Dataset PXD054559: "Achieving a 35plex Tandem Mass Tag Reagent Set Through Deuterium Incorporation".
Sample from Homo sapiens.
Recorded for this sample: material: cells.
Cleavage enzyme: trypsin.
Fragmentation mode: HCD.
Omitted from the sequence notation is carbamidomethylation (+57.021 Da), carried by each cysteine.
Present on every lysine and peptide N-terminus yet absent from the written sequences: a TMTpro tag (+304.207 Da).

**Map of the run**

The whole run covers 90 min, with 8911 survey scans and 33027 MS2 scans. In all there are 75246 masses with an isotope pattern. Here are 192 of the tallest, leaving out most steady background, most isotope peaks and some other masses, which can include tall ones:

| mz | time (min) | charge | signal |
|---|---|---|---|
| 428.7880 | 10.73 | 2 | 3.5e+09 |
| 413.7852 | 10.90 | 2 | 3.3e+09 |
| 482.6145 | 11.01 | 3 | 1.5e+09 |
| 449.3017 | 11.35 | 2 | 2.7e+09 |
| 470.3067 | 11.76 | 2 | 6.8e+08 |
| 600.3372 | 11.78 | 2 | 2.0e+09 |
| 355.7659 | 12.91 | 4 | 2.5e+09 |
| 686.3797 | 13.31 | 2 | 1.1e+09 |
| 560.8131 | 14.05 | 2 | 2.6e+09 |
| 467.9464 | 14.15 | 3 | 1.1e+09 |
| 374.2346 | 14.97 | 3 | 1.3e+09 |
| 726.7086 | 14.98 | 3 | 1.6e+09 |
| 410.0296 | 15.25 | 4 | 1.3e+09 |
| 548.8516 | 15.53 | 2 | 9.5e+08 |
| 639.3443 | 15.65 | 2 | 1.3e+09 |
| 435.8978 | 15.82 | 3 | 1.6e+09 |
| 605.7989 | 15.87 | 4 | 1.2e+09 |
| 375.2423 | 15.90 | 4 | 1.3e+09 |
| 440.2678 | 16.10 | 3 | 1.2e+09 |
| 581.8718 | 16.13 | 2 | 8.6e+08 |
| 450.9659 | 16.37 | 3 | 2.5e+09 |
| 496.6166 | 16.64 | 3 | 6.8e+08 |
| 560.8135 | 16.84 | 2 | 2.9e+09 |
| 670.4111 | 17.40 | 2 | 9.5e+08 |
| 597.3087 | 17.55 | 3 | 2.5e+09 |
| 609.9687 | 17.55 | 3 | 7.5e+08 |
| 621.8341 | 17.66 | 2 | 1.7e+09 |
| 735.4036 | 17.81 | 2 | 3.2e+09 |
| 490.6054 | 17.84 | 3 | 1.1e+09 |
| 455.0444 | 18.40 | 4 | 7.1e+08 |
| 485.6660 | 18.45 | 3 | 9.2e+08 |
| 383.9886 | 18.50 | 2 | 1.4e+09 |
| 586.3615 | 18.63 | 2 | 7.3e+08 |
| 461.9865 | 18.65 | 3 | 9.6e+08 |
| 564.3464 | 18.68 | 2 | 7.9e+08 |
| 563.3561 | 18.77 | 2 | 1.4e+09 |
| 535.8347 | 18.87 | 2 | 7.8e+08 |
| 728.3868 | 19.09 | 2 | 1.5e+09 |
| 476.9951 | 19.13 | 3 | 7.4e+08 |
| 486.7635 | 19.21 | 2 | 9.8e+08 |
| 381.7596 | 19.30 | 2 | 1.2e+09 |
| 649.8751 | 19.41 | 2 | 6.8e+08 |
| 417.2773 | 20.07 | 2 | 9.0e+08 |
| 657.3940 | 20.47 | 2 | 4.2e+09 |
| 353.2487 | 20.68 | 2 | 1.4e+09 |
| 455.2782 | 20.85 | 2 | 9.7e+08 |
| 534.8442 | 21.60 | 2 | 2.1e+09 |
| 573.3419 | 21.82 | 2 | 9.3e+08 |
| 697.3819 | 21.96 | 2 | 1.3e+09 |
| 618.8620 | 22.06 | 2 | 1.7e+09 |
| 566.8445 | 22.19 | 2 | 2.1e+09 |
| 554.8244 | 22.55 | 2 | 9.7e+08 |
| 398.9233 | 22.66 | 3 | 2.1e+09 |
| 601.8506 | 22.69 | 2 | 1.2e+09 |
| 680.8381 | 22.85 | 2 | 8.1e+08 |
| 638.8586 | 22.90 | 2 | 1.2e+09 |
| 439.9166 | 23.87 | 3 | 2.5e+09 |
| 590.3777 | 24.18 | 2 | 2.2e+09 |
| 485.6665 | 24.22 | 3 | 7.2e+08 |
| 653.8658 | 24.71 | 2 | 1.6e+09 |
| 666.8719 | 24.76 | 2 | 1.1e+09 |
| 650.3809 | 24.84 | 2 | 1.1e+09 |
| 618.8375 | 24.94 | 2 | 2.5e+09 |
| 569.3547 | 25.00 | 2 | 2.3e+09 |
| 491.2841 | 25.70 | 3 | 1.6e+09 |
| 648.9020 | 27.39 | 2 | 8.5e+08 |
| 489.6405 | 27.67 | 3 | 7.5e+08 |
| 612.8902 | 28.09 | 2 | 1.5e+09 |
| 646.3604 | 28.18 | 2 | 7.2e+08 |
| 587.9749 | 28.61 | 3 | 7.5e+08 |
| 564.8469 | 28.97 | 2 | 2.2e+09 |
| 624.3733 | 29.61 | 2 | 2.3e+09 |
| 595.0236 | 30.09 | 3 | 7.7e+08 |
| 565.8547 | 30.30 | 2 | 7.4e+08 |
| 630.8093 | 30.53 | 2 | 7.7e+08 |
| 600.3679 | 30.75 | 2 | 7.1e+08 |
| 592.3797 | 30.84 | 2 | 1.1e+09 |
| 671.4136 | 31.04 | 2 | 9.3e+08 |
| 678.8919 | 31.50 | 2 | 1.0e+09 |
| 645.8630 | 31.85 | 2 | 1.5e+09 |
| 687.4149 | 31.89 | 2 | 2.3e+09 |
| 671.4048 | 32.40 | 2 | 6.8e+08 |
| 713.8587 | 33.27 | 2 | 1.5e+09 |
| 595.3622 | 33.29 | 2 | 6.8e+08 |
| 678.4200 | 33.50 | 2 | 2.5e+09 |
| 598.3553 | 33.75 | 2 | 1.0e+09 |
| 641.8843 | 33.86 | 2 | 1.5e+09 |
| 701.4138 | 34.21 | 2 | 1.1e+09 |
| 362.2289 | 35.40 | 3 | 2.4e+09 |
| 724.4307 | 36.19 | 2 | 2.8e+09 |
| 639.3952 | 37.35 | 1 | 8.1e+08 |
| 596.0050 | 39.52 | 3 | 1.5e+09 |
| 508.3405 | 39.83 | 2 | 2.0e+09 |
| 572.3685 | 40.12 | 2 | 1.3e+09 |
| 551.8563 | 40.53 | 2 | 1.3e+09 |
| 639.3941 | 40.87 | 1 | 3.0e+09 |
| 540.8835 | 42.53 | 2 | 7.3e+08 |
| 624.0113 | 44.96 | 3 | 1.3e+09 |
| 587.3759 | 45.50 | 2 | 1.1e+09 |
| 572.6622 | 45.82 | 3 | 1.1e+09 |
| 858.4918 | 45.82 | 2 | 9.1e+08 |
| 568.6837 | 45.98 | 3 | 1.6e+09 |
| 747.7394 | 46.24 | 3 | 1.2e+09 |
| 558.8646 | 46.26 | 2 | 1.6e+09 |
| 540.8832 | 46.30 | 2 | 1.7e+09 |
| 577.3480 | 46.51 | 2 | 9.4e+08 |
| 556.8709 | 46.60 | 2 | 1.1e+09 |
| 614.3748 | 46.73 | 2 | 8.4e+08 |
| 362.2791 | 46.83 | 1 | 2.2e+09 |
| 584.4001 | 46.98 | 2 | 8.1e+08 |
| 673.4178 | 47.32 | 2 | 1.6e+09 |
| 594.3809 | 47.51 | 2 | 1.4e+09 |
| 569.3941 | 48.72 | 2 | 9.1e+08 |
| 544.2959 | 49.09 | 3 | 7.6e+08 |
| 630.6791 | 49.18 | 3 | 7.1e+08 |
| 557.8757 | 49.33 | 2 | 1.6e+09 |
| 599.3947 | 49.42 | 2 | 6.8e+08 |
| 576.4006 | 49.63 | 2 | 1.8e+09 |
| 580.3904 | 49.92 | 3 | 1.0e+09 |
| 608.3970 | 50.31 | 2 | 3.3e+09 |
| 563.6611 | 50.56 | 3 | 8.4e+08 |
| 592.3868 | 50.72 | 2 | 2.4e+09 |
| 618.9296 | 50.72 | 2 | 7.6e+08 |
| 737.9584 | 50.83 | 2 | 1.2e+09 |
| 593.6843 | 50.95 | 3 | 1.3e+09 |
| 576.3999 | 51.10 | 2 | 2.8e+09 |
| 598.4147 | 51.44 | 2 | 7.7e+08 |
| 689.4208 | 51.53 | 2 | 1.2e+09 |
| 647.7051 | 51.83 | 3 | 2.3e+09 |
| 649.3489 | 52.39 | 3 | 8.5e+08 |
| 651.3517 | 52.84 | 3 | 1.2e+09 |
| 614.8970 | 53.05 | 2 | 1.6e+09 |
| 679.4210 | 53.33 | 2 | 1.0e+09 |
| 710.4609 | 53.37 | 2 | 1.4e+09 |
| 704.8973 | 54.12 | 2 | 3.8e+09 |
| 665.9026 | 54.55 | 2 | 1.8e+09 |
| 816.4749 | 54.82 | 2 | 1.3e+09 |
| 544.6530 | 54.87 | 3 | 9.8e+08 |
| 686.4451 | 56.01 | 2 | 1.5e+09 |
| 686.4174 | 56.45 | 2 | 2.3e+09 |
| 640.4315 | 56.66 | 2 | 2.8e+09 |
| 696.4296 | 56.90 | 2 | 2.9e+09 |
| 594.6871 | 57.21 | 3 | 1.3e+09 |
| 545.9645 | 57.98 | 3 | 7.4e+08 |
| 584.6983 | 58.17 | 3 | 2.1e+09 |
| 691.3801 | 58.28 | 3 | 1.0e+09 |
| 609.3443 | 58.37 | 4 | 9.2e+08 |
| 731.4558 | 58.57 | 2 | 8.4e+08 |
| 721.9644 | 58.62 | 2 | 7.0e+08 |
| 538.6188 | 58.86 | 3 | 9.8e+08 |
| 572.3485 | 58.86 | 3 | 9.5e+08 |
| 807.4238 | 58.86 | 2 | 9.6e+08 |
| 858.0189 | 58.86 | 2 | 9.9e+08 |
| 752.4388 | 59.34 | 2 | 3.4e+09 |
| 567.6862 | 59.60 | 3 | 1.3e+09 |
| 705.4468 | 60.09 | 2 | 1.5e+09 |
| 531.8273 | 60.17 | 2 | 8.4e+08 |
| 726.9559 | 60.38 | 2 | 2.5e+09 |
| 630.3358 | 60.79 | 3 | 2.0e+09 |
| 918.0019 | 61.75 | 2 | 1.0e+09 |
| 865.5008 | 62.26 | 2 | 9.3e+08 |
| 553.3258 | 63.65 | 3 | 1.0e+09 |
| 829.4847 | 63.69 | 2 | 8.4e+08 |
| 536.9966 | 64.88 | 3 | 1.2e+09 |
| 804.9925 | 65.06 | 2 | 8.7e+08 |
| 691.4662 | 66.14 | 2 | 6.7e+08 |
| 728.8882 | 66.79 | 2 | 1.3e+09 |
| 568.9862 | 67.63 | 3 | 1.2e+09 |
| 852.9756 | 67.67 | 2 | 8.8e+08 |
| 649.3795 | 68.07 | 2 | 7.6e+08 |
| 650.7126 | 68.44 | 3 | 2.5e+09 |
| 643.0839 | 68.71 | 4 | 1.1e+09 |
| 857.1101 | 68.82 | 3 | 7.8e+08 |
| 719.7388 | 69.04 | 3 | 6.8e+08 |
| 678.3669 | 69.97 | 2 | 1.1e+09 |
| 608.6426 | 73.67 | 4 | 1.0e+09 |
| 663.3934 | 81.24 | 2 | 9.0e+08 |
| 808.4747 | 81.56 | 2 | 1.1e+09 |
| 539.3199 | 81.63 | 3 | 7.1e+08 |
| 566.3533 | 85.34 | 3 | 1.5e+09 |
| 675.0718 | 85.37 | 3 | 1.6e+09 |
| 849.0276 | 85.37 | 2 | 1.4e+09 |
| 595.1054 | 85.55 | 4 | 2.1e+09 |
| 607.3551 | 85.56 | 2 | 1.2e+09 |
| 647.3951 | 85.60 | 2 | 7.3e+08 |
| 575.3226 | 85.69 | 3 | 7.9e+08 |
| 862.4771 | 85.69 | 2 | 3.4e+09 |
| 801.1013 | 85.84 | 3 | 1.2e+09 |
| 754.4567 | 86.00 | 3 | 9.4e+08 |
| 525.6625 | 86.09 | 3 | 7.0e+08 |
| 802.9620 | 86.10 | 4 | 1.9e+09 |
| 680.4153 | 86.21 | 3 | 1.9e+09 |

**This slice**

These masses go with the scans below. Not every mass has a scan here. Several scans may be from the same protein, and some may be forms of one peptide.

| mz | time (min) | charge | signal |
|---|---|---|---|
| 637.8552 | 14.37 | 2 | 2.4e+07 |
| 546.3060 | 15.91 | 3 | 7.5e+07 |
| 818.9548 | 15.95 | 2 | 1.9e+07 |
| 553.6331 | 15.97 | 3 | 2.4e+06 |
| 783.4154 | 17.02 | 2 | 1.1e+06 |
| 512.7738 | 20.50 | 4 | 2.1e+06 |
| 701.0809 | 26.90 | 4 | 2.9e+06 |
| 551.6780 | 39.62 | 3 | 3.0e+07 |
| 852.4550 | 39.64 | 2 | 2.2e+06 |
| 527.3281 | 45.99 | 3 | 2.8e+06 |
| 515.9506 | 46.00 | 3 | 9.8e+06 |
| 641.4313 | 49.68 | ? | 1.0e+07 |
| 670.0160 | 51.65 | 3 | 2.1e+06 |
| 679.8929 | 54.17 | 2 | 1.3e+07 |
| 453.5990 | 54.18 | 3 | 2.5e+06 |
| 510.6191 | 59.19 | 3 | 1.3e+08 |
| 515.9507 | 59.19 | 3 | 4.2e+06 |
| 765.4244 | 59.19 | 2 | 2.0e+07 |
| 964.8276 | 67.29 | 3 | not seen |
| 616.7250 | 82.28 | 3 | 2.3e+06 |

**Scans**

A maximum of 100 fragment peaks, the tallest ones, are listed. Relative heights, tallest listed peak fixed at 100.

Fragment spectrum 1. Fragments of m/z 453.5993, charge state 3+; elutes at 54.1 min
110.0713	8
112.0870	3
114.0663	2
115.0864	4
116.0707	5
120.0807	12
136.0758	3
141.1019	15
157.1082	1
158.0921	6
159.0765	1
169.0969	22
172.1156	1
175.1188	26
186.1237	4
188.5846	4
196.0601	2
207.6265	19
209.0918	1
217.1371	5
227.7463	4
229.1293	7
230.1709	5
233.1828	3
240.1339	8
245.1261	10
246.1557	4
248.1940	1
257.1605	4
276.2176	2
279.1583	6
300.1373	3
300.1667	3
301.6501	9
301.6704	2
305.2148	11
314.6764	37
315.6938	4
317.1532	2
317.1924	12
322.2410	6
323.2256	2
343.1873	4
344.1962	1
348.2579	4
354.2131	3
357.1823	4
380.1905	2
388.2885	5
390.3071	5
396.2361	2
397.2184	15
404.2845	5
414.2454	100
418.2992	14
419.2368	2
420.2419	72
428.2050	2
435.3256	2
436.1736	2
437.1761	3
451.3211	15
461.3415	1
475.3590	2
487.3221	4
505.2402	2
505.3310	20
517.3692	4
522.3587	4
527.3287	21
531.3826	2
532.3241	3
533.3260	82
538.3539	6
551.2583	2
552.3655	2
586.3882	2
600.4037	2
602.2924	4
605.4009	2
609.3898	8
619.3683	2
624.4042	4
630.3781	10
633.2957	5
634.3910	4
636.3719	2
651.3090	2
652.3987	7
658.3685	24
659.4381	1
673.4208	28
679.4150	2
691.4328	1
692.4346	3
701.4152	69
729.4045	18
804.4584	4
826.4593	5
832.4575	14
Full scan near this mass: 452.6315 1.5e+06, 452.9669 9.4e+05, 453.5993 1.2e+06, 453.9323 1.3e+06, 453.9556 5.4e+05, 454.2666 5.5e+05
Explained peaks:
| m/z | ion |
|---|---|
| 175.1188 | y1 |
| 246.1557 | y2 |
| 317.1924 | y3 |
| 414.2454 | y4 |
| 207.6265 | y4++ |
| 527.3287 | y5 |
| 658.3685 | y6 |
| 729.4045 | y7 |
| 826.4593 | y8 |
| 420.2419 | b1 |
| 533.3260 | b2 |
| 630.3781 | b3 |
| 701.4152 | b4 |
| 832.4575 | b5 |
| 157.1082 | y1-H2O |
| 158.0921 | y1-NH3 |
| 229.1293 | y2-NH3 |
| 300.1667 | y3-NH3 |
| 396.2361 | y4-H2O |
| 397.2184 | y4-NH3 |
| 505.3310 | a2 |
| 673.4208 | a4 |
| 804.4584 | a5 |
| 141.1019 | internal PA-CO |
| 169.0969 | internal PA |
| 240.1339 | internal PAA |
| 300.1373 | internal PAM |
| 112.0870 | immonium R-NH3 |
| 305.2148 | tag ion |
Leading candidate: DIPAMLPAAR (confidence 0.99)
Source protein: Protein YIPF3 (YIPF3, Q9GZM5)

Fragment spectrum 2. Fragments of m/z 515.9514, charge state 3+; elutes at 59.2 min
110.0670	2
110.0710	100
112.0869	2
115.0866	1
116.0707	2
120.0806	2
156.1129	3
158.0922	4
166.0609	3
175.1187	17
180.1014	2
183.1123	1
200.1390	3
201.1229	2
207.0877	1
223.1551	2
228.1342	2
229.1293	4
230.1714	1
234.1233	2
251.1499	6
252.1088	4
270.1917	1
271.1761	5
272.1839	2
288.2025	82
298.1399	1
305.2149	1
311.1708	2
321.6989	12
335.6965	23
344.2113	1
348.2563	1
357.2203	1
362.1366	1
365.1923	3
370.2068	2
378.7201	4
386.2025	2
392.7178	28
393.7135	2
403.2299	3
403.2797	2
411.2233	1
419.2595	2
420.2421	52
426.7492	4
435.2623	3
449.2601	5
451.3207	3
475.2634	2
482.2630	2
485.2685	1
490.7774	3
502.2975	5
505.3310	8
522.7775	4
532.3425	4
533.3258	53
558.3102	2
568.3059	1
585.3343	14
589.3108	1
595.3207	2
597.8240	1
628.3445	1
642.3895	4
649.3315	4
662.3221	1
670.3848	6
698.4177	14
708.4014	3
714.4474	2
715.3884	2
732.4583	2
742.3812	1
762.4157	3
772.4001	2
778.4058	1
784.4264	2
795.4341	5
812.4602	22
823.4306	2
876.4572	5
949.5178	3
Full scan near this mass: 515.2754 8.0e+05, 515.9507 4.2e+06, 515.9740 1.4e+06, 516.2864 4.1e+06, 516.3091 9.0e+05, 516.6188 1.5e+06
Explained peaks:
| m/z | ion |
|---|---|
| 175.1187 | y1 |
| 288.2025 | y2 |
| 403.2299 | y3 |
| 502.2975 | y4 |
| 649.3315 | y5 |
| 762.4157 | y6 |
| 876.4572 | y7 |
| 420.2421 | b1 |
| 533.3258 | b2 |
| 670.3848 | b3 |
| 335.6965 | b3++ |
| 784.4264 | b4 |
| 392.7178 | b4++ |
| 449.2601 | b5++ |
| 522.7775 | b6++ |
| 158.0922 | y1-NH3 |
| 270.1917 | y2-H2O |
| 271.1761 | y2-NH3 |
| 386.2025 | y3-NH3 |
| 485.2685 | y4-NH3 |
| 585.3343 | y5-CH4SO |
| 698.4177 | y6-CH4SO |
| 812.4602 | y7-CH4SO |
| 949.5178 | y8-CH4SO |
| 505.3310 | a2 |
| 642.3895 | a3 |
| 200.1390 | internal NL-CO |
| 223.1551 | internal LH-CO |
| 228.1342 | internal NL |
| 251.1499 | internal LH |
| 252.1088 | internal HN |
| 362.1366 | internal M[Oxidation]VD |
| 365.1923 | internal LHN |
| 110.0710 | immonium H |
| 112.0869 | immonium R-NH3 |
| 305.2149 | tag ion |
Leading candidate: DLHNLM[Oxidation]VDLR (confidence 0.99)
Source protein: Mitochondrial potassium channel (CCDC51, Q96ER9)

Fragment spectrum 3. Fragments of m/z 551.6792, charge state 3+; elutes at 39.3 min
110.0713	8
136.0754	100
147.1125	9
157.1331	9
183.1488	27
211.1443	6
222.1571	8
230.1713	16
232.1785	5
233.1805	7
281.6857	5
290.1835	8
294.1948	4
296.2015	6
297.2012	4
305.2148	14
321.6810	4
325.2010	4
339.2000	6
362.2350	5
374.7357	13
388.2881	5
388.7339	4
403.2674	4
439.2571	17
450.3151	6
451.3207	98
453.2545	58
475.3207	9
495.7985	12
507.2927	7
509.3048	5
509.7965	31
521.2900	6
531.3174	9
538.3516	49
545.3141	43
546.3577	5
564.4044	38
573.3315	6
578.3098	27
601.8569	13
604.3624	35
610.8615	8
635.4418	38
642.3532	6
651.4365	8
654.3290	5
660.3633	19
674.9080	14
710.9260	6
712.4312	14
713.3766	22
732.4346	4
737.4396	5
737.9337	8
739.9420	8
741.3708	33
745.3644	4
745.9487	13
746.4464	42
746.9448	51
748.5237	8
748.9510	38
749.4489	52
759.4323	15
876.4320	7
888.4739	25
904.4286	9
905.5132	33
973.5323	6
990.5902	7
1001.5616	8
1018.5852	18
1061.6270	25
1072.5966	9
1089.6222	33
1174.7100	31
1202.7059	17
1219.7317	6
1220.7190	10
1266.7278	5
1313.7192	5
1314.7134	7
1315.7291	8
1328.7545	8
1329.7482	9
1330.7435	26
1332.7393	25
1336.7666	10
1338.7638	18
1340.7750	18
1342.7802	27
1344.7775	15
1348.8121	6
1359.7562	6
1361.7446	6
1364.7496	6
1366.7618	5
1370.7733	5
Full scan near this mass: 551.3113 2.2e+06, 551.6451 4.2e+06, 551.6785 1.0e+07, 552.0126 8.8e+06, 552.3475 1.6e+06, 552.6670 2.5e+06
Explained peaks:
| m/z | ion |
|---|---|
| 451.3207 | y1 |
| 564.4044 | y2 |
| 635.4418 | y3 |
| 748.5237 | y4 |
| 339.2000 | b3++ |
| 388.7339 | b4++ |
| 453.2545 | b5++ |
| 1018.5852 | b6 |
| 509.7965 | b6++ |
| 1089.6222 | b7 |
| 545.3141 | b7++ |
| 1202.7059 | b8 |
| 601.8569 | b8++ |
| 1174.7100 | y8-H2O |
| 573.3315 | b2-NH3 |
| 660.3633 | b3-NH3 |
| 759.4323 | b4-NH3 |
| 888.4739 | b5-NH3 |
| 1001.5616 | b6-NH3 |
| 1072.5966 | b7-NH3 |
| 990.5902 | a6 |
| 1061.6270 | a7 |
| 305.2148 | tag ion |
Leading candidate: RESVELALK (confidence 0.99)
Source protein: 17S U2 SnRNP complex component HTATSF1 (HTATSF1, O43719)

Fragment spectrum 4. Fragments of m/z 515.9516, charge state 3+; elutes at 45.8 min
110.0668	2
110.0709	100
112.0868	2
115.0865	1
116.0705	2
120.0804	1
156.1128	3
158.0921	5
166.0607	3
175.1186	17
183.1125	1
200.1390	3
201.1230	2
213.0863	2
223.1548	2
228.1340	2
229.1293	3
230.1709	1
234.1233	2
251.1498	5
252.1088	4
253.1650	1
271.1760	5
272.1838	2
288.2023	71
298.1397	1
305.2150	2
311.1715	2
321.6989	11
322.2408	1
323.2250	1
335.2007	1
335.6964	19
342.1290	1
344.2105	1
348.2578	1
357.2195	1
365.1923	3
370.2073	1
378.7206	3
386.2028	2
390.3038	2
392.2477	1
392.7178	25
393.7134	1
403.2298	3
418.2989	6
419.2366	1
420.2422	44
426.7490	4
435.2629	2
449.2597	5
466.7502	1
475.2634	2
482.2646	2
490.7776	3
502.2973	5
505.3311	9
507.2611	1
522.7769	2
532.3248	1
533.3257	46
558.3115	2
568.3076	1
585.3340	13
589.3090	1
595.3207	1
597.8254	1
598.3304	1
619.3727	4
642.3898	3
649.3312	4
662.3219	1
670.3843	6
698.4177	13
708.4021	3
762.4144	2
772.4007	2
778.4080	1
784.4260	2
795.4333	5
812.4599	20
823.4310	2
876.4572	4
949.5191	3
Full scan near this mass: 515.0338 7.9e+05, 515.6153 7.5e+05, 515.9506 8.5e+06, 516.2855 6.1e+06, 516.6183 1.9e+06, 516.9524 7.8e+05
Same precursor as scan 2, but 13 min earlier. The peaks in common include that scan's b6++, y1, y2, y3, y4, y5, y6 and y7.
Explained peaks:
| m/z | ion |
|---|---|
| 175.1186 | y1 |
| 288.2023 | y2 |
| 403.2298 | y3 |
| 502.2973 | y4 |
| 649.3312 | y5 |
| 762.4144 | y6 |
| 876.4572 | y7 |
| 507.2611 | y8++ |
| 420.2422 | b1 |
| 533.3257 | b2 |
| 670.3843 | b3 |
| 335.6964 | b3++ |
| 784.4260 | b4 |
| 392.7178 | b4++ |
| 449.2597 | b5++ |
| 522.7769 | b6++ |
| 158.0921 | y1-NH3 |
| 271.1760 | y2-NH3 |
| 386.2028 | y3-NH3 |
| 585.3340 | y5-CH4SO |
| 698.4177 | y6-CH4SO |
| 812.4599 | y7-CH4SO |
| 949.5191 | y8-CH4SO |
| 475.2634 | y8-CH4SO++ |
| 392.2477 | a1 |
| 505.3311 | a2 |
| 642.3898 | a3 |
| 200.1390 | internal NL-CO |
| 223.1548 | internal LH-CO |
| 228.1340 | internal NL |
| 251.1498 | internal LH |
| 252.1088 | internal HN |
| 365.1923 | internal LHN |
| 110.0709 | immonium H |
| 112.0868 | immonium R-NH3 |
| 305.2150 | tag ion |
Leading candidate: DLHNLM[Oxidation]VDLR (confidence 0.99)
Source protein: Mitochondrial potassium channel (CCDC51, Q96ER9)

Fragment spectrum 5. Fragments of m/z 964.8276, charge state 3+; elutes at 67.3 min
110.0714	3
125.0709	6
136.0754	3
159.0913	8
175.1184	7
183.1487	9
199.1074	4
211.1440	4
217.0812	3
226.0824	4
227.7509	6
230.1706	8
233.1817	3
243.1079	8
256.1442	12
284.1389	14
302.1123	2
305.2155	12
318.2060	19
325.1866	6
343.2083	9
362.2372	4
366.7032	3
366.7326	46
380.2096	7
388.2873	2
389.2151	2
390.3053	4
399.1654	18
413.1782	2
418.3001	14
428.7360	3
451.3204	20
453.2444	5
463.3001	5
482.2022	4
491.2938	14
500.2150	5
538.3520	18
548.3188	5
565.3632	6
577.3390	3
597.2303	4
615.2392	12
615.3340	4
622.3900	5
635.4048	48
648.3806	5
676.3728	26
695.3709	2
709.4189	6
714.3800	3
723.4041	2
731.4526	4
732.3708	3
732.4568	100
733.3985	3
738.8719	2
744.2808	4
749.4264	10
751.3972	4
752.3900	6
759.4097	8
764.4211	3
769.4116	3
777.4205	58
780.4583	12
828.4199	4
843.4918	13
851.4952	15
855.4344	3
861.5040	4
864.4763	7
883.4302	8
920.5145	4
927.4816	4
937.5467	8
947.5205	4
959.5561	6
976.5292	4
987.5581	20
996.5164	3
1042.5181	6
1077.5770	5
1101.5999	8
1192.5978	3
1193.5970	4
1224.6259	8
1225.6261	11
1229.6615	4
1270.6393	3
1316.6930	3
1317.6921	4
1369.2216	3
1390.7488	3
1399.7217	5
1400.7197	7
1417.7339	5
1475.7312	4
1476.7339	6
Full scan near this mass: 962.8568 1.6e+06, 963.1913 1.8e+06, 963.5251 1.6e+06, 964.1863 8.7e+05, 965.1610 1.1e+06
Explained peaks:
| m/z | ion |
|---|---|
| 451.3204 | y1 |
| 538.3520 | y2 |
| 635.4048 | y3 |
| 318.2060 | y3++ |
| 732.4568 | y4 |
| 366.7326 | y4++ |
| 861.5040 | y5 |
| 976.5292 | y6 |
| 1077.5770 | y7 |
| 1192.5978 | y8 |
| 1475.7312 | y10 |
| 491.2938 | b1 |
| 548.3188 | b2 |
| 676.3728 | b3 |
| 777.4205 | b4 |
| 987.5581 | b6 |
| 1101.5999 | b7 |
| 1229.6615 | b8 |
| 1316.6930 | b9 |
| 1417.7339 | b10 |
| 843.4918 | y5-H2O |
| 759.4097 | b4-H2O |
| 1399.7217 | b10-H2O |
| 1400.7197 | b10-NH3 |
| 463.3001 | a1 |
| 648.3806 | a3 |
| 749.4264 | a4 |
| 183.1487 | internal PI-CO |
| 199.1074 | internal TP |
| 211.1440 | internal PI |
| 217.0812 | internal DT |
| 243.1079 | internal NQ |
| 256.1442 | internal PW-CO |
| 284.1389 | internal PW |
| 302.1123 | internal WD |
| 325.1866 | internal PIN |
| 399.1654 | internal PWD |
| 453.2444 | internal PINQ |
| 500.2150 | internal TPWD |
| 615.2392 | internal PWDTD |
| 744.2808 | internal PWDTDE |
| 159.0913 | immonium W |
| 305.2155 | tag ion |
| 1193.5970 | y8 13C |
| 1317.6921 | b9 13C |
| 1476.7339 | y10 13C |
Leading candidate: WGQTPINQSTPWDTDEPPSK (confidence 0.99)
Source protein: Kelch-like protein 29 (KLHL29, Q96CT2)

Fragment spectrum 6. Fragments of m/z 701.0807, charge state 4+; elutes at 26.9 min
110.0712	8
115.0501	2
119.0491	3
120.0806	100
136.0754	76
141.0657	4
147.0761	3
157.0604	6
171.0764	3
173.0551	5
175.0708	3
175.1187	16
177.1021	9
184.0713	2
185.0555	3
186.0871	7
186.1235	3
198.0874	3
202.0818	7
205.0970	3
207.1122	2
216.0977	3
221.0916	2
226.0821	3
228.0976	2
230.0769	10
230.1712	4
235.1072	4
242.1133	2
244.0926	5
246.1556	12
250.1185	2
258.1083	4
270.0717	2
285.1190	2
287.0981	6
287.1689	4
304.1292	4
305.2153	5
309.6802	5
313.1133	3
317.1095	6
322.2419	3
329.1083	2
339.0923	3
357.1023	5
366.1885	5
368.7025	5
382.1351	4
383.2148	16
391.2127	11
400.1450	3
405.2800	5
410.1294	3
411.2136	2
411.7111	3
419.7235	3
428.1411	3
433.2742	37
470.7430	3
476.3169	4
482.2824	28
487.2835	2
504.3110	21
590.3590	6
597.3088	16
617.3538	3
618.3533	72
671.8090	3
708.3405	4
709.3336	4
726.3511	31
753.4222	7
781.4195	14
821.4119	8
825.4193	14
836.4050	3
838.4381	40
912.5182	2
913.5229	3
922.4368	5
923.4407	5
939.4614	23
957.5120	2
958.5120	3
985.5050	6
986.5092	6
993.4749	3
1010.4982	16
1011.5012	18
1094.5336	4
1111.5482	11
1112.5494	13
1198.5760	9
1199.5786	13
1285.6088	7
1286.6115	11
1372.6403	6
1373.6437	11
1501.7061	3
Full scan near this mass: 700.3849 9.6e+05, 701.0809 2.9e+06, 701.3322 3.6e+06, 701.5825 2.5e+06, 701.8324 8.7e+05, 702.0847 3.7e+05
Explained peaks:
| m/z | ion |
|---|---|
| 175.1187 | y1 |
| 246.1556 | y2 |
| 383.2148 | y3 |
| 482.2824 | y4 |
| 597.3088 | y5 |
| 726.3511 | y6 |
| 825.4193 | y7 |
| 939.4614 | y8 |
| 1010.4982 | y9 |
| 1111.5482 | y10 |
| 1198.5760 | y11 |
| 1285.6088 | y12 |
| 1372.6403 | y13 |
| 433.2742 | b1 |
| 504.3110 | b2 |
| 618.3533 | b3 |
| 781.4195 | b4 |
| 838.4381 | b5 |
| 985.5050 | b6 |
| 366.1885 | y3-NH3 |
| 708.3405 | y6-H2O |
| 922.4368 | y8-NH3 |
| 993.4749 | y9-NH3 |
| 487.2835 | b2-NH3 |
| 821.4119 | b5-NH3 |
| 405.2800 | a1 |
| 476.3169 | a2 |
| 590.3590 | a3 |
| 753.4222 | a4 |
| 957.5120 | a6 |
| 147.0761 | internal SS-CO |
| 157.0604 | internal SS-H2O |
| 173.0551 | internal DG |
| 175.0708 | internal SS |
| 177.1021 | internal GF-CO |
| 184.0713 | internal SN-H2O |
| 186.0871 | internal AN |
| 198.0874 | internal GAS-H2O |
| 202.0818 | internal SN |
| 205.0970 | internal GF |
| 207.1122 | internal FS-CO |
| 216.0977 | internal GAS |
| 221.0916 | internal YG |
| 230.0769 | internal ND |
| 235.1072 | internal FS |
| 244.0926 | internal DGA |
| 287.0981 | internal NDG |
| 317.1095 | internal SND |
| 110.0712 | immonium H |
| 120.0806 | immonium F |
| 136.0754 | immonium Y |
| 305.2153 | tag ion |
| 923.4407 | y8-NH3 13C |
| 986.5092 | b6 13C |
| 1011.5012 | y9 13C |
| 1112.5494 | y10 13C |
| 1199.5786 | y11 13C |
Leading candidate: QANYGFSNDGASSSTANVEDVHAR (confidence 0.99)
Source protein: 17S U2 SnRNP complex component HTATSF1 (HTATSF1, O43719)

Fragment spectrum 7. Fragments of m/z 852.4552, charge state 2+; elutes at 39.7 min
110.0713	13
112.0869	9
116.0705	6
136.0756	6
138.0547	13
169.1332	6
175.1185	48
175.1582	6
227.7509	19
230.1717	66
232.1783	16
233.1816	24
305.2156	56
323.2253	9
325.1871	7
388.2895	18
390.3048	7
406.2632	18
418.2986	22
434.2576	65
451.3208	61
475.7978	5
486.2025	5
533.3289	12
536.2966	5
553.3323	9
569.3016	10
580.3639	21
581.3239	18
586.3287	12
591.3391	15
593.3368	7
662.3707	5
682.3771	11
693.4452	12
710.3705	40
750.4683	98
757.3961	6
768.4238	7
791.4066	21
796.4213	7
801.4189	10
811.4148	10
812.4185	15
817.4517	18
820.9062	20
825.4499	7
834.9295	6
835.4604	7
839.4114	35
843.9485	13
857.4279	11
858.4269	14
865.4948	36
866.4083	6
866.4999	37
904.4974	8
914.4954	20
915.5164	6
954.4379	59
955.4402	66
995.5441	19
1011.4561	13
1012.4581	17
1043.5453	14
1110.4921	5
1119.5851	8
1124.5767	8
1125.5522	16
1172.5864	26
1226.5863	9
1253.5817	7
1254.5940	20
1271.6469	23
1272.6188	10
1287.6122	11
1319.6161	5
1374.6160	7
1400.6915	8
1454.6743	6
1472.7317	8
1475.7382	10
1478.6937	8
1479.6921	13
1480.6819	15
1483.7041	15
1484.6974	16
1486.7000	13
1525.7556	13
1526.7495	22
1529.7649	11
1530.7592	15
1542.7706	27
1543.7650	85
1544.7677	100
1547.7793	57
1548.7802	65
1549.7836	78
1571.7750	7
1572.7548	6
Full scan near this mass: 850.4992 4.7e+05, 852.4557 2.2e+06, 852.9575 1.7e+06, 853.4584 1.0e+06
Explained peaks:
| m/z | ion |
|---|---|
| 451.3208 | y1 |
| 580.3639 | y2 |
| 693.4452 | y3 |
| 750.4683 | y4 |
| 865.4948 | y5 |
| 434.2576 | b1 |
| 581.3239 | b2 |
| 710.3705 | b3 |
| 839.4114 | b4 |
| 954.4379 | b5 |
| 1011.4561 | b6 |
| 1253.5817 | b8 |
| 406.2632 | a1 |
| 553.3323 | a2 |
| 682.3771 | a3 |
| 811.4148 | a4 |
| 843.9485 | precursor-NH3++ |
| 305.2156 | tag ion |
| 866.4999 | y5 13C |
| 955.4402 | b5 13C |
Leading candidate: EFEEN[Deamidated]GLEK (confidence 0.99)
Source protein: 17S U2 SnRNP complex component HTATSF1 (HTATSF1, O43719)

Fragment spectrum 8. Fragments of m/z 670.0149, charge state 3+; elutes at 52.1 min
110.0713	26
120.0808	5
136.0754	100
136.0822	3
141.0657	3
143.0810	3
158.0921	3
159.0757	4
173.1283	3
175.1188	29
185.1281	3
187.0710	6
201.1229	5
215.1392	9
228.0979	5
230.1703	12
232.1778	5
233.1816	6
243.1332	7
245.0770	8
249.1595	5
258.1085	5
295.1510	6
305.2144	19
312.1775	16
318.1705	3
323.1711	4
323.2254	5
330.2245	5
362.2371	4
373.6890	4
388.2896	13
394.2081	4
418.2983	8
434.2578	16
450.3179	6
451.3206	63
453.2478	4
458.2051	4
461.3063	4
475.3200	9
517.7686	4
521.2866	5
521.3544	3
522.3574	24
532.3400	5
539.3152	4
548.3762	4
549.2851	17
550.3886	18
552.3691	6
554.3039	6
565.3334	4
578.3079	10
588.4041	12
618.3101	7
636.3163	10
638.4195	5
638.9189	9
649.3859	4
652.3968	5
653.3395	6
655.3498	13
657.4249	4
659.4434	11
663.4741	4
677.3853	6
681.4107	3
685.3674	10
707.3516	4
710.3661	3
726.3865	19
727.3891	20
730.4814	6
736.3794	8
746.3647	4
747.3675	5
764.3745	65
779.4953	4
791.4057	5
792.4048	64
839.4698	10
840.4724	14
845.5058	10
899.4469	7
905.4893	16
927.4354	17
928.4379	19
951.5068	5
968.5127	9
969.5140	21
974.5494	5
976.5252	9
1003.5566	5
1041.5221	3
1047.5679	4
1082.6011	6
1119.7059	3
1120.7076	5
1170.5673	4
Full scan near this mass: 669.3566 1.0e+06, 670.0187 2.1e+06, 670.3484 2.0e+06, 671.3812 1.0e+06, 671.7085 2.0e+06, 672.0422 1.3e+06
Explained peaks:
| m/z | ion |
|---|---|
| 175.1188 | y1 |
| 312.1775 | y2 |
| 554.3039 | y4 |
| 655.3498 | y5 |
| 726.3865 | y6 |
| 839.4698 | y7 |
| 968.5127 | y8 |
| 434.2578 | b1 |
| 549.2851 | b2 |
| 636.3163 | b3 |
| 764.3745 | b4 |
| 927.4354 | b5 |
| 158.0921 | y1-NH3 |
| 295.1510 | y2-NH3 |
| 618.3101 | b3-H2O |
| 746.3647 | b4-H2O |
| 521.2866 | a2 |
| 736.3794 | a4 |
| 899.4469 | a5 |
| 110.0713 | immonium H |
| 136.0754 | immonium Y |
| 305.2144 | tag ion |
| 928.4379 | b5 13C |
Leading candidate: EDSQYLELATLEHR (confidence 0.99)
Source protein: Mitochondrial potassium channel (CCDC51, Q96ER9)

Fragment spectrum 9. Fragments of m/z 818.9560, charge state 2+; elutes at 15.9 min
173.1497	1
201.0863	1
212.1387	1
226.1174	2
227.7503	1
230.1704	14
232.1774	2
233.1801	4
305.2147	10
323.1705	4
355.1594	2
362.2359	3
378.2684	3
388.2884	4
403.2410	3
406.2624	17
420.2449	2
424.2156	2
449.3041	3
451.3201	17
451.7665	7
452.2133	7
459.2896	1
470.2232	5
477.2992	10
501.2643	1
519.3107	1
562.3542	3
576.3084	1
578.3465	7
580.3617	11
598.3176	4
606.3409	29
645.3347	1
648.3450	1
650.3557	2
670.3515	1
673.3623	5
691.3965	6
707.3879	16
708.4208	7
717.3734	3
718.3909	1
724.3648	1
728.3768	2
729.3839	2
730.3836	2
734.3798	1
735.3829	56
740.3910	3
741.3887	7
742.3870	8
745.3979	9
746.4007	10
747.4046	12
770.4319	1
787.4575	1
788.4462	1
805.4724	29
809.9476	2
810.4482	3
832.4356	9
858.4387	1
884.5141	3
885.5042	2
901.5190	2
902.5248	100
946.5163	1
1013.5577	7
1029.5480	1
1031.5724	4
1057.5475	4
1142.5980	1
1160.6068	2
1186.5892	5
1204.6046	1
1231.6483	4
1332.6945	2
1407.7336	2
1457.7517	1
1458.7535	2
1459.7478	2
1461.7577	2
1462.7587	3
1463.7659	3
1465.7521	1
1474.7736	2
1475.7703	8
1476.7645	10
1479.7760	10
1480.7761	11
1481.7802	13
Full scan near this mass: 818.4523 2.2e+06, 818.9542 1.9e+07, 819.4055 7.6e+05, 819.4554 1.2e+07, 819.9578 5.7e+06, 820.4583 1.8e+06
Explained peaks:
| m/z | ion |
|---|---|
| 451.3201 | y1 |
| 580.3617 | y2 |
| 708.4208 | y3 |
| 805.4724 | y4 |
| 403.2410 | y4++ |
| 902.5248 | y5 |
| 451.7665 | y5++ |
| 1031.5724 | y6 |
| 1160.6068 | y7 |
| 1231.6483 | y8 |
| 406.2624 | b1 |
| 477.2992 | b2 |
| 606.3409 | b3 |
| 735.3829 | b4 |
| 832.4356 | b5 |
| 1057.5475 | b7 |
| 1186.5892 | b8 |
| 562.3542 | y2-H2O |
| 691.3965 | y3-NH3 |
| 787.4575 | y4-H2O |
| 788.4462 | y4-NH3 |
| 884.5141 | y5-H2O |
| 885.5042 | y5-NH3 |
| 1013.5577 | y6-H2O |
| 1142.5980 | y7-H2O |
| 459.2896 | b2-H2O |
| 717.3734 | b4-H2O |
| 378.2684 | a1 |
| 449.3041 | a2 |
| 578.3465 | a3 |
| 707.3879 | a4 |
| 1029.5480 | a7 |
| 809.9476 | precursor-H2O++ |
| 810.4482 | precursor-NH3++ |
| 201.0863 | internal AE |
| 226.1174 | internal PQ |
| 323.1705 | internal PPQ |
| 355.1594 | internal PQE |
| 452.2133 | internal EPPQ |
| 305.2147 | tag ion |
Leading candidate: TAEEPPQEK (confidence 0.99)
Source protein: 17S U2 SnRNP complex component HTATSF1 (HTATSF1, O43719)

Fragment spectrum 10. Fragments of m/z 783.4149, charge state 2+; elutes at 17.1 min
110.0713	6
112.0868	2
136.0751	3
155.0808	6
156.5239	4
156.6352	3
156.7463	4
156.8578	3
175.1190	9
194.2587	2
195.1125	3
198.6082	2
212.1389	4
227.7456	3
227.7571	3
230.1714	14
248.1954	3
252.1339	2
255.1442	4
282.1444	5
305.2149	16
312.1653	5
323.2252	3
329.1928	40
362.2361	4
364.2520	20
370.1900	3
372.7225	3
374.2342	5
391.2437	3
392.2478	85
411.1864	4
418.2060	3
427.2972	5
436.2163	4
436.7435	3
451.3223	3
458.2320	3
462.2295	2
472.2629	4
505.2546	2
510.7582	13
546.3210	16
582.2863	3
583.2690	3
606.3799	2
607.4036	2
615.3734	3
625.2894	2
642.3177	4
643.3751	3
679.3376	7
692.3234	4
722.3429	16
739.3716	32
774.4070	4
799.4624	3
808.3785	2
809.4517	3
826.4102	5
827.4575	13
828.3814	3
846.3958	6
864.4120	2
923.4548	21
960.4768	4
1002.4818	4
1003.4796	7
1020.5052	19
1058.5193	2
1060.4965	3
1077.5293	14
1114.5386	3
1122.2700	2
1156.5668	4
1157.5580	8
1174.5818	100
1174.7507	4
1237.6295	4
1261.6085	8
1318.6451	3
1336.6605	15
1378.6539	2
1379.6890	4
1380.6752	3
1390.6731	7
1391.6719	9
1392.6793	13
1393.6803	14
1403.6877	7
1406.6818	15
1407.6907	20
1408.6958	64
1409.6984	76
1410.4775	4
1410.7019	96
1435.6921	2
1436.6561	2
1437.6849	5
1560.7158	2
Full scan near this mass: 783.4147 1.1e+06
Explained peaks:
| m/z | ion |
|---|---|
| 175.1190 | y1 |
| 329.1928 | y3 |
| 458.2320 | y4 |
| 642.3177 | y6 |
| 739.3716 | y7 |
| 370.1900 | y7++ |
| 826.4102 | y8 |
| 923.4548 | y9 |
| 462.2295 | y9++ |
| 1020.5052 | y10 |
| 510.7582 | y10++ |
| 1077.5293 | y11 |
| 1174.5818 | y12 |
| 392.2478 | b1 |
| 546.3210 | b3 |
| 643.3751 | b4 |
| 827.4575 | b6 |
| 1237.6295 | b10 |
| 255.1442 | y2-NH3 |
| 312.1653 | y3-NH3 |
| 625.2894 | y6-NH3 |
| 722.3429 | y7-NH3 |
| 1003.4796 | y10-NH3 |
| 1060.4965 | y11-NH3 |
| 1156.5668 | y12-H2O |
| 1157.5580 | y12-NH3 |
| 809.4517 | b6-H2O |
| 364.2520 | a1 |
| 615.3734 | a4 |
| 799.4624 | a6 |
| 774.4070 | precursor-H2O++ |
| 155.0808 | internal PG |
| 195.1125 | internal PP |
| 252.1339 | internal PGP |
| 282.1444 | internal PPS |
| 411.1864 | internal PPSE |
| 436.2163 | internal PGPPS |
| 112.0868 | immonium R-NH3 |
| 305.2149 | tag ion |
Leading candidate: SPGPPSPPSEGPR (confidence 0.99)
Source protein: Espin-like protein (ESPNL, Q6ZVH7)

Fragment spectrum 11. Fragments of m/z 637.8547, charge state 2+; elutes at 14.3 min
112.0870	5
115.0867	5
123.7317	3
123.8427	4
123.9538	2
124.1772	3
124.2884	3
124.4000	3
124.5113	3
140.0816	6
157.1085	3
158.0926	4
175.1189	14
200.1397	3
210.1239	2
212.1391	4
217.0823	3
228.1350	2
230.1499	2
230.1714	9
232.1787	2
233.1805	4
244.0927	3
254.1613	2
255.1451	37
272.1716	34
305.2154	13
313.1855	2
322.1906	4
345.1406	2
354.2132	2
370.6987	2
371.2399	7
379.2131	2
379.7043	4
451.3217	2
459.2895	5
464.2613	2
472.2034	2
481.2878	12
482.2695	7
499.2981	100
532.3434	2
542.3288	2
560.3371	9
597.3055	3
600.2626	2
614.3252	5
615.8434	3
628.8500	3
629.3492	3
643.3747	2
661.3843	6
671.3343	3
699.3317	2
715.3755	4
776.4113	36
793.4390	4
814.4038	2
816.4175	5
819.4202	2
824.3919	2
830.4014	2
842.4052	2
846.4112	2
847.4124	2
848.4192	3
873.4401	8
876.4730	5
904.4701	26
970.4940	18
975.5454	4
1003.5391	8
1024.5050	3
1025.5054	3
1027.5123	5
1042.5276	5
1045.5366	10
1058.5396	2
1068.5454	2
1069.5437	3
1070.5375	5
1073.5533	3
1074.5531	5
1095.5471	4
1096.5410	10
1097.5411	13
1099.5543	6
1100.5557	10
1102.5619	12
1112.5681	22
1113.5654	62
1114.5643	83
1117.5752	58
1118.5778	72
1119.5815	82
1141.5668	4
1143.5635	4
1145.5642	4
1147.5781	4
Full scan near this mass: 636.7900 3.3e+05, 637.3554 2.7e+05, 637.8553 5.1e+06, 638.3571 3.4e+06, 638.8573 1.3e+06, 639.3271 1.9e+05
Explained peaks:
| m/z | ion |
|---|---|
| 175.1189 | y1 |
| 272.1716 | y2 |
| 371.2399 | y3 |
| 499.2981 | y4 |
| 614.3252 | y5 |
| 715.3755 | y6 |
| 816.4175 | y7 |
| 873.4401 | y8 |
| 459.2895 | b2 |
| 560.3371 | b3 |
| 661.3843 | b4 |
| 776.4113 | b5 |
| 904.4701 | b6 |
| 1003.5391 | b7 |
| 157.1085 | y1-H2O |
| 158.0926 | y1-NH3 |
| 254.1613 | y2-H2O |
| 255.1451 | y2-NH3 |
| 354.2132 | y3-NH3 |
| 481.2878 | y4-H2O |
| 482.2695 | y4-NH3 |
| 542.3288 | b3-H2O |
| 643.3747 | b4-H2O |
| 532.3434 | a3 |
| 876.4730 | a6 |
| 975.5454 | a7 |
| 628.8500 | precursor-H2O++ |
| 345.1406 | internal TDQ |
| 112.0870 | immonium R-NH3 |
| 305.2154 | tag ion |
| 629.3492 | precursor-H2O++ 13C |
Leading candidate: PGTTDQVPR (confidence 0.99)
Source protein: Isoform LCRMP-4 of Dihydropyrimidinase-related protein 3 (DPYSL3, Q14195-2)

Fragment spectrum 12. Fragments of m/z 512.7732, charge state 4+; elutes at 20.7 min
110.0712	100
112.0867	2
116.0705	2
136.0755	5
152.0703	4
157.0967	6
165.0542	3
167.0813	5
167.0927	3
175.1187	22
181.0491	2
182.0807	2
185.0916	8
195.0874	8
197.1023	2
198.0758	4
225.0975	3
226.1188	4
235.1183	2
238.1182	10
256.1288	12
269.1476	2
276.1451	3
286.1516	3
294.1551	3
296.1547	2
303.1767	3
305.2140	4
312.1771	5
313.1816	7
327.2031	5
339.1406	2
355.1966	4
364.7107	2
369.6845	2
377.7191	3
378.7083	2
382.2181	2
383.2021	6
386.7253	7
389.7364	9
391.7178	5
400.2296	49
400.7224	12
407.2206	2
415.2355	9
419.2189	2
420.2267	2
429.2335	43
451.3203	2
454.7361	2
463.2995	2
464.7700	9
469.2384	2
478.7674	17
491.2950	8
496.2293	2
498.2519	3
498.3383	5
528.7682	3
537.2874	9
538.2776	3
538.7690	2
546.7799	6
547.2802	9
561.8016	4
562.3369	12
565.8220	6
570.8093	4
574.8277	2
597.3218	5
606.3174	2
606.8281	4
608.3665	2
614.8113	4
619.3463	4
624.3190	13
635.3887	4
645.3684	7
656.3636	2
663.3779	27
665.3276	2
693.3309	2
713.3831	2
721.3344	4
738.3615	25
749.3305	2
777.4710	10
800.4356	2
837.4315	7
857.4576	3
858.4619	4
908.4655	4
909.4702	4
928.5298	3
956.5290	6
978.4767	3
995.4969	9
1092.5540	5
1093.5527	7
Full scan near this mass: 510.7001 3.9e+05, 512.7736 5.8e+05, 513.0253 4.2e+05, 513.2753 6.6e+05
Explained peaks:
| m/z | ion |
|---|---|
| 175.1187 | y1 |
| 303.1767 | y2 |
| 400.2296 | y3 |
| 537.2874 | y4 |
| 269.1476 | y4++ |
| 624.3190 | y5 |
| 738.3615 | y6 |
| 369.6845 | y6++ |
| 837.4315 | y7 |
| 419.2189 | y7++ |
| 908.4655 | y8 |
| 454.7361 | y8++ |
| 995.4969 | y9 |
| 498.2519 | y9++ |
| 1092.5540 | y10 |
| 546.7799 | y10++ |
| 491.2950 | b1 |
| 663.3779 | b3 |
| 800.4356 | b4 |
| 400.7224 | b4++ |
| 857.4576 | b5 |
| 429.2335 | b5++ |
| 956.5290 | b6 |
| 478.7674 | b6++ |
| 570.8093 | b8++ |
| 286.1516 | y2-NH3 |
| 382.2181 | y3-H2O |
| 383.2021 | y3-NH3 |
| 721.3344 | y6-NH3 |
| 978.4767 | y9-NH3 |
| 645.3684 | b3-H2O |
| 391.7178 | b4-H2O++ |
| 420.2267 | b5-H2O++ |
| 561.8016 | b8-H2O++ |
| 597.3218 | b9-H2O++ |
| 463.2995 | a1 |
| 635.3887 | a3 |
| 928.5298 | a6 |
| 157.0967 | internal GV |
| 167.0813 | internal PS-H2O |
| 167.0927 | internal HG-CO |
| 185.0916 | internal PS |
| 195.0874 | internal HG |
| 197.1023 | internal SH-CO |
| 225.0975 | internal SH |
| 226.1188 | internal PQ |
| 235.1183 | internal HP |
| 238.1182 | internal PSA-H2O |
| 256.1288 | internal PSA |
| 294.1551 | internal HGV |
| 339.1406 | internal NSH |
| 355.1966 | internal VPSA |
| 469.2384 | internal PSAVN |
| 110.0712 | immonium H |
| 112.0867 | immonium R-NH3 |
| 305.2140 | tag ion |
| 858.4619 | b5 13C |
| 909.4702 | y8 13C |
| 1093.5527 | y10 13C |
Leading candidate: WATHGVPSAVNSHPQR (confidence 0.99)
Source protein: Glutamine--fructose-6-phosphate aminotransferase [isomerizing] 2 (GFPT2, O94808)

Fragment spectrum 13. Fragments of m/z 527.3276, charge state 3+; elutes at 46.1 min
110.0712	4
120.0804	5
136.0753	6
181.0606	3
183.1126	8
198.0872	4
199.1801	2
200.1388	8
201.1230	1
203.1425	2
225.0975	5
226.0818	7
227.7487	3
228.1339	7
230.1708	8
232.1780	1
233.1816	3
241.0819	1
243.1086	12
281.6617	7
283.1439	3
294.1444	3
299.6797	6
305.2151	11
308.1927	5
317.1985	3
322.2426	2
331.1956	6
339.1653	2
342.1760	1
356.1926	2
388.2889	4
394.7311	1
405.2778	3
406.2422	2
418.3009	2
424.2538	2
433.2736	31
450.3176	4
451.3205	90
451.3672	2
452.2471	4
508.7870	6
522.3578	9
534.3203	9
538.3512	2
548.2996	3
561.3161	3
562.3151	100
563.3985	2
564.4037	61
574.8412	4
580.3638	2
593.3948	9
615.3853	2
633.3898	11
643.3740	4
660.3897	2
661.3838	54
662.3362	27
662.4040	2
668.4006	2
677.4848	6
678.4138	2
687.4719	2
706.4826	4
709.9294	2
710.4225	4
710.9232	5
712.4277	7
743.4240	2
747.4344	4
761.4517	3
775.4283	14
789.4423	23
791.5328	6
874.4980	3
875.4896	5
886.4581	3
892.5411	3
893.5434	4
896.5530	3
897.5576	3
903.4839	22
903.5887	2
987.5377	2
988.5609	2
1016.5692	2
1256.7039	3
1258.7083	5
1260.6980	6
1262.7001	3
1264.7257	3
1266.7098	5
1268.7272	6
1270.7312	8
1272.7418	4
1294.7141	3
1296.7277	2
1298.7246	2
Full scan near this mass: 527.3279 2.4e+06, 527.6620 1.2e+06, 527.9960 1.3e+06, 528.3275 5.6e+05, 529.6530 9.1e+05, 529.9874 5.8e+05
Explained peaks:
| m/z | ion |
|---|---|
| 451.3205 | y1 |
| 564.4037 | y2 |
| 677.4848 | y3 |
| 791.5328 | y4 |
| 433.2736 | b1 |
| 562.3151 | b2 |
| 661.3838 | b3 |
| 789.4423 | b4 |
| 903.4839 | b5 |
| 1016.5692 | b6 |
| 643.3740 | b3-H2O |
| 886.4581 | b5-NH3 |
| 405.2778 | a1 |
| 534.3203 | a2 |
| 633.3898 | a3 |
| 761.4517 | a4 |
| 875.4896 | a5 |
| 200.1388 | internal VQ-CO |
| 228.1339 | internal VQ |
| 243.1086 | internal QN |
| 342.1760 | internal VQN |
| 356.1926 | internal QNL |
| 305.2151 | tag ion |
Leading candidate: QEVQNLIK (confidence 0.99)
Source protein: Isoform LCRMP-4 of Dihydropyrimidinase-related protein 3 (DPYSL3, Q14195-2) (or a close relative)

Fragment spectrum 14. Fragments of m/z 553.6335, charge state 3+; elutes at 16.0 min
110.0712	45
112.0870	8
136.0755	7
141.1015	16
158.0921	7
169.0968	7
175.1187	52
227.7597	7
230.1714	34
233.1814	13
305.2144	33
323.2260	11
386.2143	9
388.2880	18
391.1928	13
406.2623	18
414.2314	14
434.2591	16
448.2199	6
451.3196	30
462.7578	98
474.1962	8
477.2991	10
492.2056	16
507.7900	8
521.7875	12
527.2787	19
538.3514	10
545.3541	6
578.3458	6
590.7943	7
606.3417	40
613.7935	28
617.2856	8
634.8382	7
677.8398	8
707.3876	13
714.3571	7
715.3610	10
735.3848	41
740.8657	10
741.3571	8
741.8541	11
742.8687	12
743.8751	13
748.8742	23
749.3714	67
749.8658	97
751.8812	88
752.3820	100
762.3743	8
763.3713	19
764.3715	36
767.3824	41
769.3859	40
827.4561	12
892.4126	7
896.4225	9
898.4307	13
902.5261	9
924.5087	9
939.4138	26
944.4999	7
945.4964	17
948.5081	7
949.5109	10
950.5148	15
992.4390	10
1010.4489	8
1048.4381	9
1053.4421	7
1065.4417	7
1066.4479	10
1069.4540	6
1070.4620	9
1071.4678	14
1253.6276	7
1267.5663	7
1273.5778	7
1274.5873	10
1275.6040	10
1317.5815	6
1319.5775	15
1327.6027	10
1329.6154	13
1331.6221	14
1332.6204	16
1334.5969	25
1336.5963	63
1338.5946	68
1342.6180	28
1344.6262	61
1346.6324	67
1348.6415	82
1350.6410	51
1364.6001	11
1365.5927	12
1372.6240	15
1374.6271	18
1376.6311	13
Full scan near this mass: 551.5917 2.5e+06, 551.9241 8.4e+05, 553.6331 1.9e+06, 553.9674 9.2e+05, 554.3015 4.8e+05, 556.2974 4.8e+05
Explained peaks:
| m/z | ion |
|---|---|
| 451.3196 | y1 |
| 827.4561 | y4 |
| 414.2314 | y4++ |
| 924.5087 | y5 |
| 462.7578 | y5++ |
| 527.2787 | y6++ |
| 1253.6276 | y8 |
| 406.2623 | b1 |
| 477.2991 | b2 |
| 606.3417 | b3 |
| 735.3848 | b4 |
| 578.3458 | a3 |
| 707.3876 | a4 |
| 305.2144 | tag ion |
Leading candidate: TAEEPPQEK + a sodium ion in place of a proton (+21.982 Da) (site open) (confidence 0.40)
Source protein: 17S U2 SnRNP complex component HTATSF1 (HTATSF1, O43719), if the peptide is right

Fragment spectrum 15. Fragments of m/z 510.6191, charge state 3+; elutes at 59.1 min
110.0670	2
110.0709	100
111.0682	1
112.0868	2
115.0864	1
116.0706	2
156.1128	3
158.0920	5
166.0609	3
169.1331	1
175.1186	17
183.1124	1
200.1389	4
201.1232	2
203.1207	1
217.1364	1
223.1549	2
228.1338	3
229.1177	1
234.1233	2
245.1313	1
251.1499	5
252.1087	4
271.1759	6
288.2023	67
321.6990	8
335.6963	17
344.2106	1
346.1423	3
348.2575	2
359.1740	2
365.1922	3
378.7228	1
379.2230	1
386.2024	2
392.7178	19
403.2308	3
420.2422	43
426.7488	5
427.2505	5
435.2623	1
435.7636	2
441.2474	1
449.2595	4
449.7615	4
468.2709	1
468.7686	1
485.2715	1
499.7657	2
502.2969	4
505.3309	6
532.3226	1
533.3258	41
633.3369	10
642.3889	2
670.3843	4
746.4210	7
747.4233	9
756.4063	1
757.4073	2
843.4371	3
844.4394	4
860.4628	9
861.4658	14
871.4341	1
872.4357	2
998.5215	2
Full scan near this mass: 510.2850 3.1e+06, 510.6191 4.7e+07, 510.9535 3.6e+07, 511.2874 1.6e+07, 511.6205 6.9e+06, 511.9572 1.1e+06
Compared with scan 2, the neutral mass is about 16.00 Da lighter. Shared peaks include that scan's b3, b3++, b4++, b5++, y1, y2, y3 and y4. Moved by the same mass: scan 2's y5 to 633.3369, y6 to 746.4210, y7 to 860.4628.
Explained peaks:
| m/z | ion |
|---|---|
| 175.1186 | y1 |
| 288.2023 | y2 |
| 403.2308 | y3 |
| 502.2969 | y4 |
| 633.3369 | y5 |
| 746.4210 | y6 |
| 860.4628 | y7 |
| 420.2422 | b1 |
| 533.3258 | b2 |
| 670.3843 | b3 |
| 335.6963 | b3++ |
| 392.7178 | b4++ |
| 449.2595 | b5++ |
| 158.0920 | y1-NH3 |
| 271.1759 | y2-NH3 |
| 386.2024 | y3-NH3 |
| 485.2715 | y4-NH3 |
| 843.4371 | y7-NH3 |
| 505.3309 | a2 |
| 642.3889 | a3 |
| 200.1389 | internal NL-CO |
| 201.1232 | internal DL-CO |
| 217.1364 | internal LM-CO |
| 223.1549 | internal LH-CO |
| 228.1338 | internal NL |
| 229.1177 | internal DL |
| 245.1313 | internal LM |
| 251.1499 | internal LH |
| 252.1087 | internal HN |
| 346.1423 | internal MVD |
| 359.1740 | internal NLM |
| 365.1922 | internal LHN |
| 110.0709 | immonium H |
| 112.0868 | immonium R-NH3 |
| 449.7615 | b5++ 13C |
Leading candidate: DLHNLMVDLR (confidence 0.99)
Source protein: Mitochondrial potassium channel (CCDC51, Q96ER9)

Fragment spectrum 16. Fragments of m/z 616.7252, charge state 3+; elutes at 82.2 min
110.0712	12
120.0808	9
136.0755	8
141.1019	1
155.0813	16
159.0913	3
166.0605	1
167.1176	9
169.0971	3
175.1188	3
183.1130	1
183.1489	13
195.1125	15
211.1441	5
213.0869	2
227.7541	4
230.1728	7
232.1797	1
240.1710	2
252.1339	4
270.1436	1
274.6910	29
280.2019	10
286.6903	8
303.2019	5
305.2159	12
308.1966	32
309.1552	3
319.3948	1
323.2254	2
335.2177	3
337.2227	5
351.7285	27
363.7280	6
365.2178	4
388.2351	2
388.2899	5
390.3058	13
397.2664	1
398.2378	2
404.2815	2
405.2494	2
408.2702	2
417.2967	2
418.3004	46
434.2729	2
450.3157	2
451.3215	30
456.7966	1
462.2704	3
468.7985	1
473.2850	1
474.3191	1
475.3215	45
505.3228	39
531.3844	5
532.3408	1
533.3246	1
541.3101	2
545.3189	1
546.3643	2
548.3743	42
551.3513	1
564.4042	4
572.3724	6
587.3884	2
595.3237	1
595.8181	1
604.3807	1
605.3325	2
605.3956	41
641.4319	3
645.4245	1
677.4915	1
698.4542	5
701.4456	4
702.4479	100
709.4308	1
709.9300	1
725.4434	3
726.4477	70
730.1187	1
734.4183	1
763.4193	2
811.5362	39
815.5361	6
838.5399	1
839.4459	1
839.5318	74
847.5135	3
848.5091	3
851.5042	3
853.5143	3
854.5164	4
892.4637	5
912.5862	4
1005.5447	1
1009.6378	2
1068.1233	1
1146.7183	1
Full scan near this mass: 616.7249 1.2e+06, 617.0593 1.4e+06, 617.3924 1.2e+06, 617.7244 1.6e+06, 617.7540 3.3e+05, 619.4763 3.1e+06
Explained peaks:
| m/z | ion |
|---|---|
| 451.3215 | y1 |
| 548.3743 | y2 |
| 274.6910 | y2++ |
| 605.3956 | y3 |
| 303.2019 | y3++ |
| 702.4479 | y4 |
| 351.7285 | y4++ |
| 815.5361 | y5 |
| 408.2702 | y5++ |
| 912.5862 | y6 |
| 456.7966 | y6++ |
| 1009.6378 | y7 |
| 505.3228 | y7++ |
| 418.3004 | b1 |
| 475.3215 | b2 |
| 572.3724 | b3 |
| 726.4477 | b5 |
| 839.5318 | b6 |
| 1146.7183 | b9 |
| 587.3884 | y3-H2O |
| 390.3058 | a1 |
| 698.4542 | a5 |
| 811.5362 | a6 |
| 155.0813 | internal GP |
| 167.1176 | internal PP-CO |
| 183.1489 | internal LP-CO |
| 195.1125 | internal PP |
| 211.1441 | internal LP |
| 252.1339 | internal GPP |
| 308.1966 | internal LPP |
| 309.1552 | internal GPPG |
| 365.2178 | internal PPGL |
| 405.2494 | internal PPLP |
| 462.2704 | internal PPGLP |
| 305.2159 | tag ion |
Leading candidate: LGPPGLPPLPGPK (confidence 0.99)
Source protein: Isoform 5 of Splicing factor 1 (SF1, Q15637-5)
Probably mixed in: LSEEELPAILK, charge 3, m/z 617.38; its peaks: y2 564.4042, y3 677.4915, b4 763.4193, b5 892.4637, b6 1005.5447

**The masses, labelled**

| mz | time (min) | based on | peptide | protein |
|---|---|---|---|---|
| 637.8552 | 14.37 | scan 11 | PGTTDQVPR | DPYSL3 |
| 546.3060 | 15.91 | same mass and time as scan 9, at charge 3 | TAEEPPQEK | HTATSF1 |
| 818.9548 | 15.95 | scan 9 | TAEEPPQEK | HTATSF1 |
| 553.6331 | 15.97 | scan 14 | TAEEPPQEK with a sodium ion in place of a proton (+21.982 Da) (unlocalised) (only a guess) | HTATSF1, if the peptide is right |
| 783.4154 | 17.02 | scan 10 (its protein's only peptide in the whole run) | SPGPPSPPSEGPR | ESPNL (rests on one peptide) |
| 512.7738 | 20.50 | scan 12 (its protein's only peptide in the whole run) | WATHGVPSAVNSHPQR | GFPT2 (rests on one peptide) |
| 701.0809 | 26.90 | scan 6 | QANYGFSNDGASSSTANVEDVHAR | HTATSF1 |
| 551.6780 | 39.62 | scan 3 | RESVELALK | HTATSF1 |
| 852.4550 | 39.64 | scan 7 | EFEEN[Deamidated]GLEK | HTATSF1 |
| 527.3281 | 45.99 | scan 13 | QEVQNLIK | DPYSL3 (or a close relative) |
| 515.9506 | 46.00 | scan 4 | DLHNLM[Oxidation]VDLR | CCDC51 |
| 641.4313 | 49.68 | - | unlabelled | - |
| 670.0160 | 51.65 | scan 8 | EDSQYLELATLEHR | CCDC51 |
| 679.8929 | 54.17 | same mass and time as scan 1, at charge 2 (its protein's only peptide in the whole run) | DIPAMLPAAR | YIPF3 (rests on one peptide) |
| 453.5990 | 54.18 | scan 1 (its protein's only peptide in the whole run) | DIPAMLPAAR | YIPF3 (rests on one peptide) |
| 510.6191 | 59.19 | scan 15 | DLHNLMVDLR | CCDC51 |
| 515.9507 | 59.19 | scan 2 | DLHNLM[Oxidation]VDLR | CCDC51 |
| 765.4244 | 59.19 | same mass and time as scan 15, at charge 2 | DLHNLMVDLR | CCDC51 |
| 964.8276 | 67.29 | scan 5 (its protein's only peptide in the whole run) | WGQTPINQSTPWDTDEPPSK | KLHL29 (rests on one peptide) |
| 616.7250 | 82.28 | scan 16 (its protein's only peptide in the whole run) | LGPPGLPPLPGPK | SF1 (rests on one peptide) |

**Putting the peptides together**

- Scans 2, 4, 8 and 15: 2 peptides of Mitochondrial potassium channel (CCDC51, Q96ER9). These scans cover residues 143-156 and 261-270 of its 411 residues.
- Scans 3, 6, 7 and 9: 4 peptides of 17S U2 SnRNP complex component HTATSF1 (HTATSF1, O43719). These scans cover residues 72-104, 191-199 and 564-572 of its 755 residues. Scan 14 may belong here too.
- Scans 11 and 13: 2 peptides of Isoform LCRMP-4 of Dihydropyrimidinase-related protein 3 (DPYSL3, Q14195-2). These scans cover residues 23-31 and 264-271 of its 684 residues. 1 of the peptides could also come from a close relative.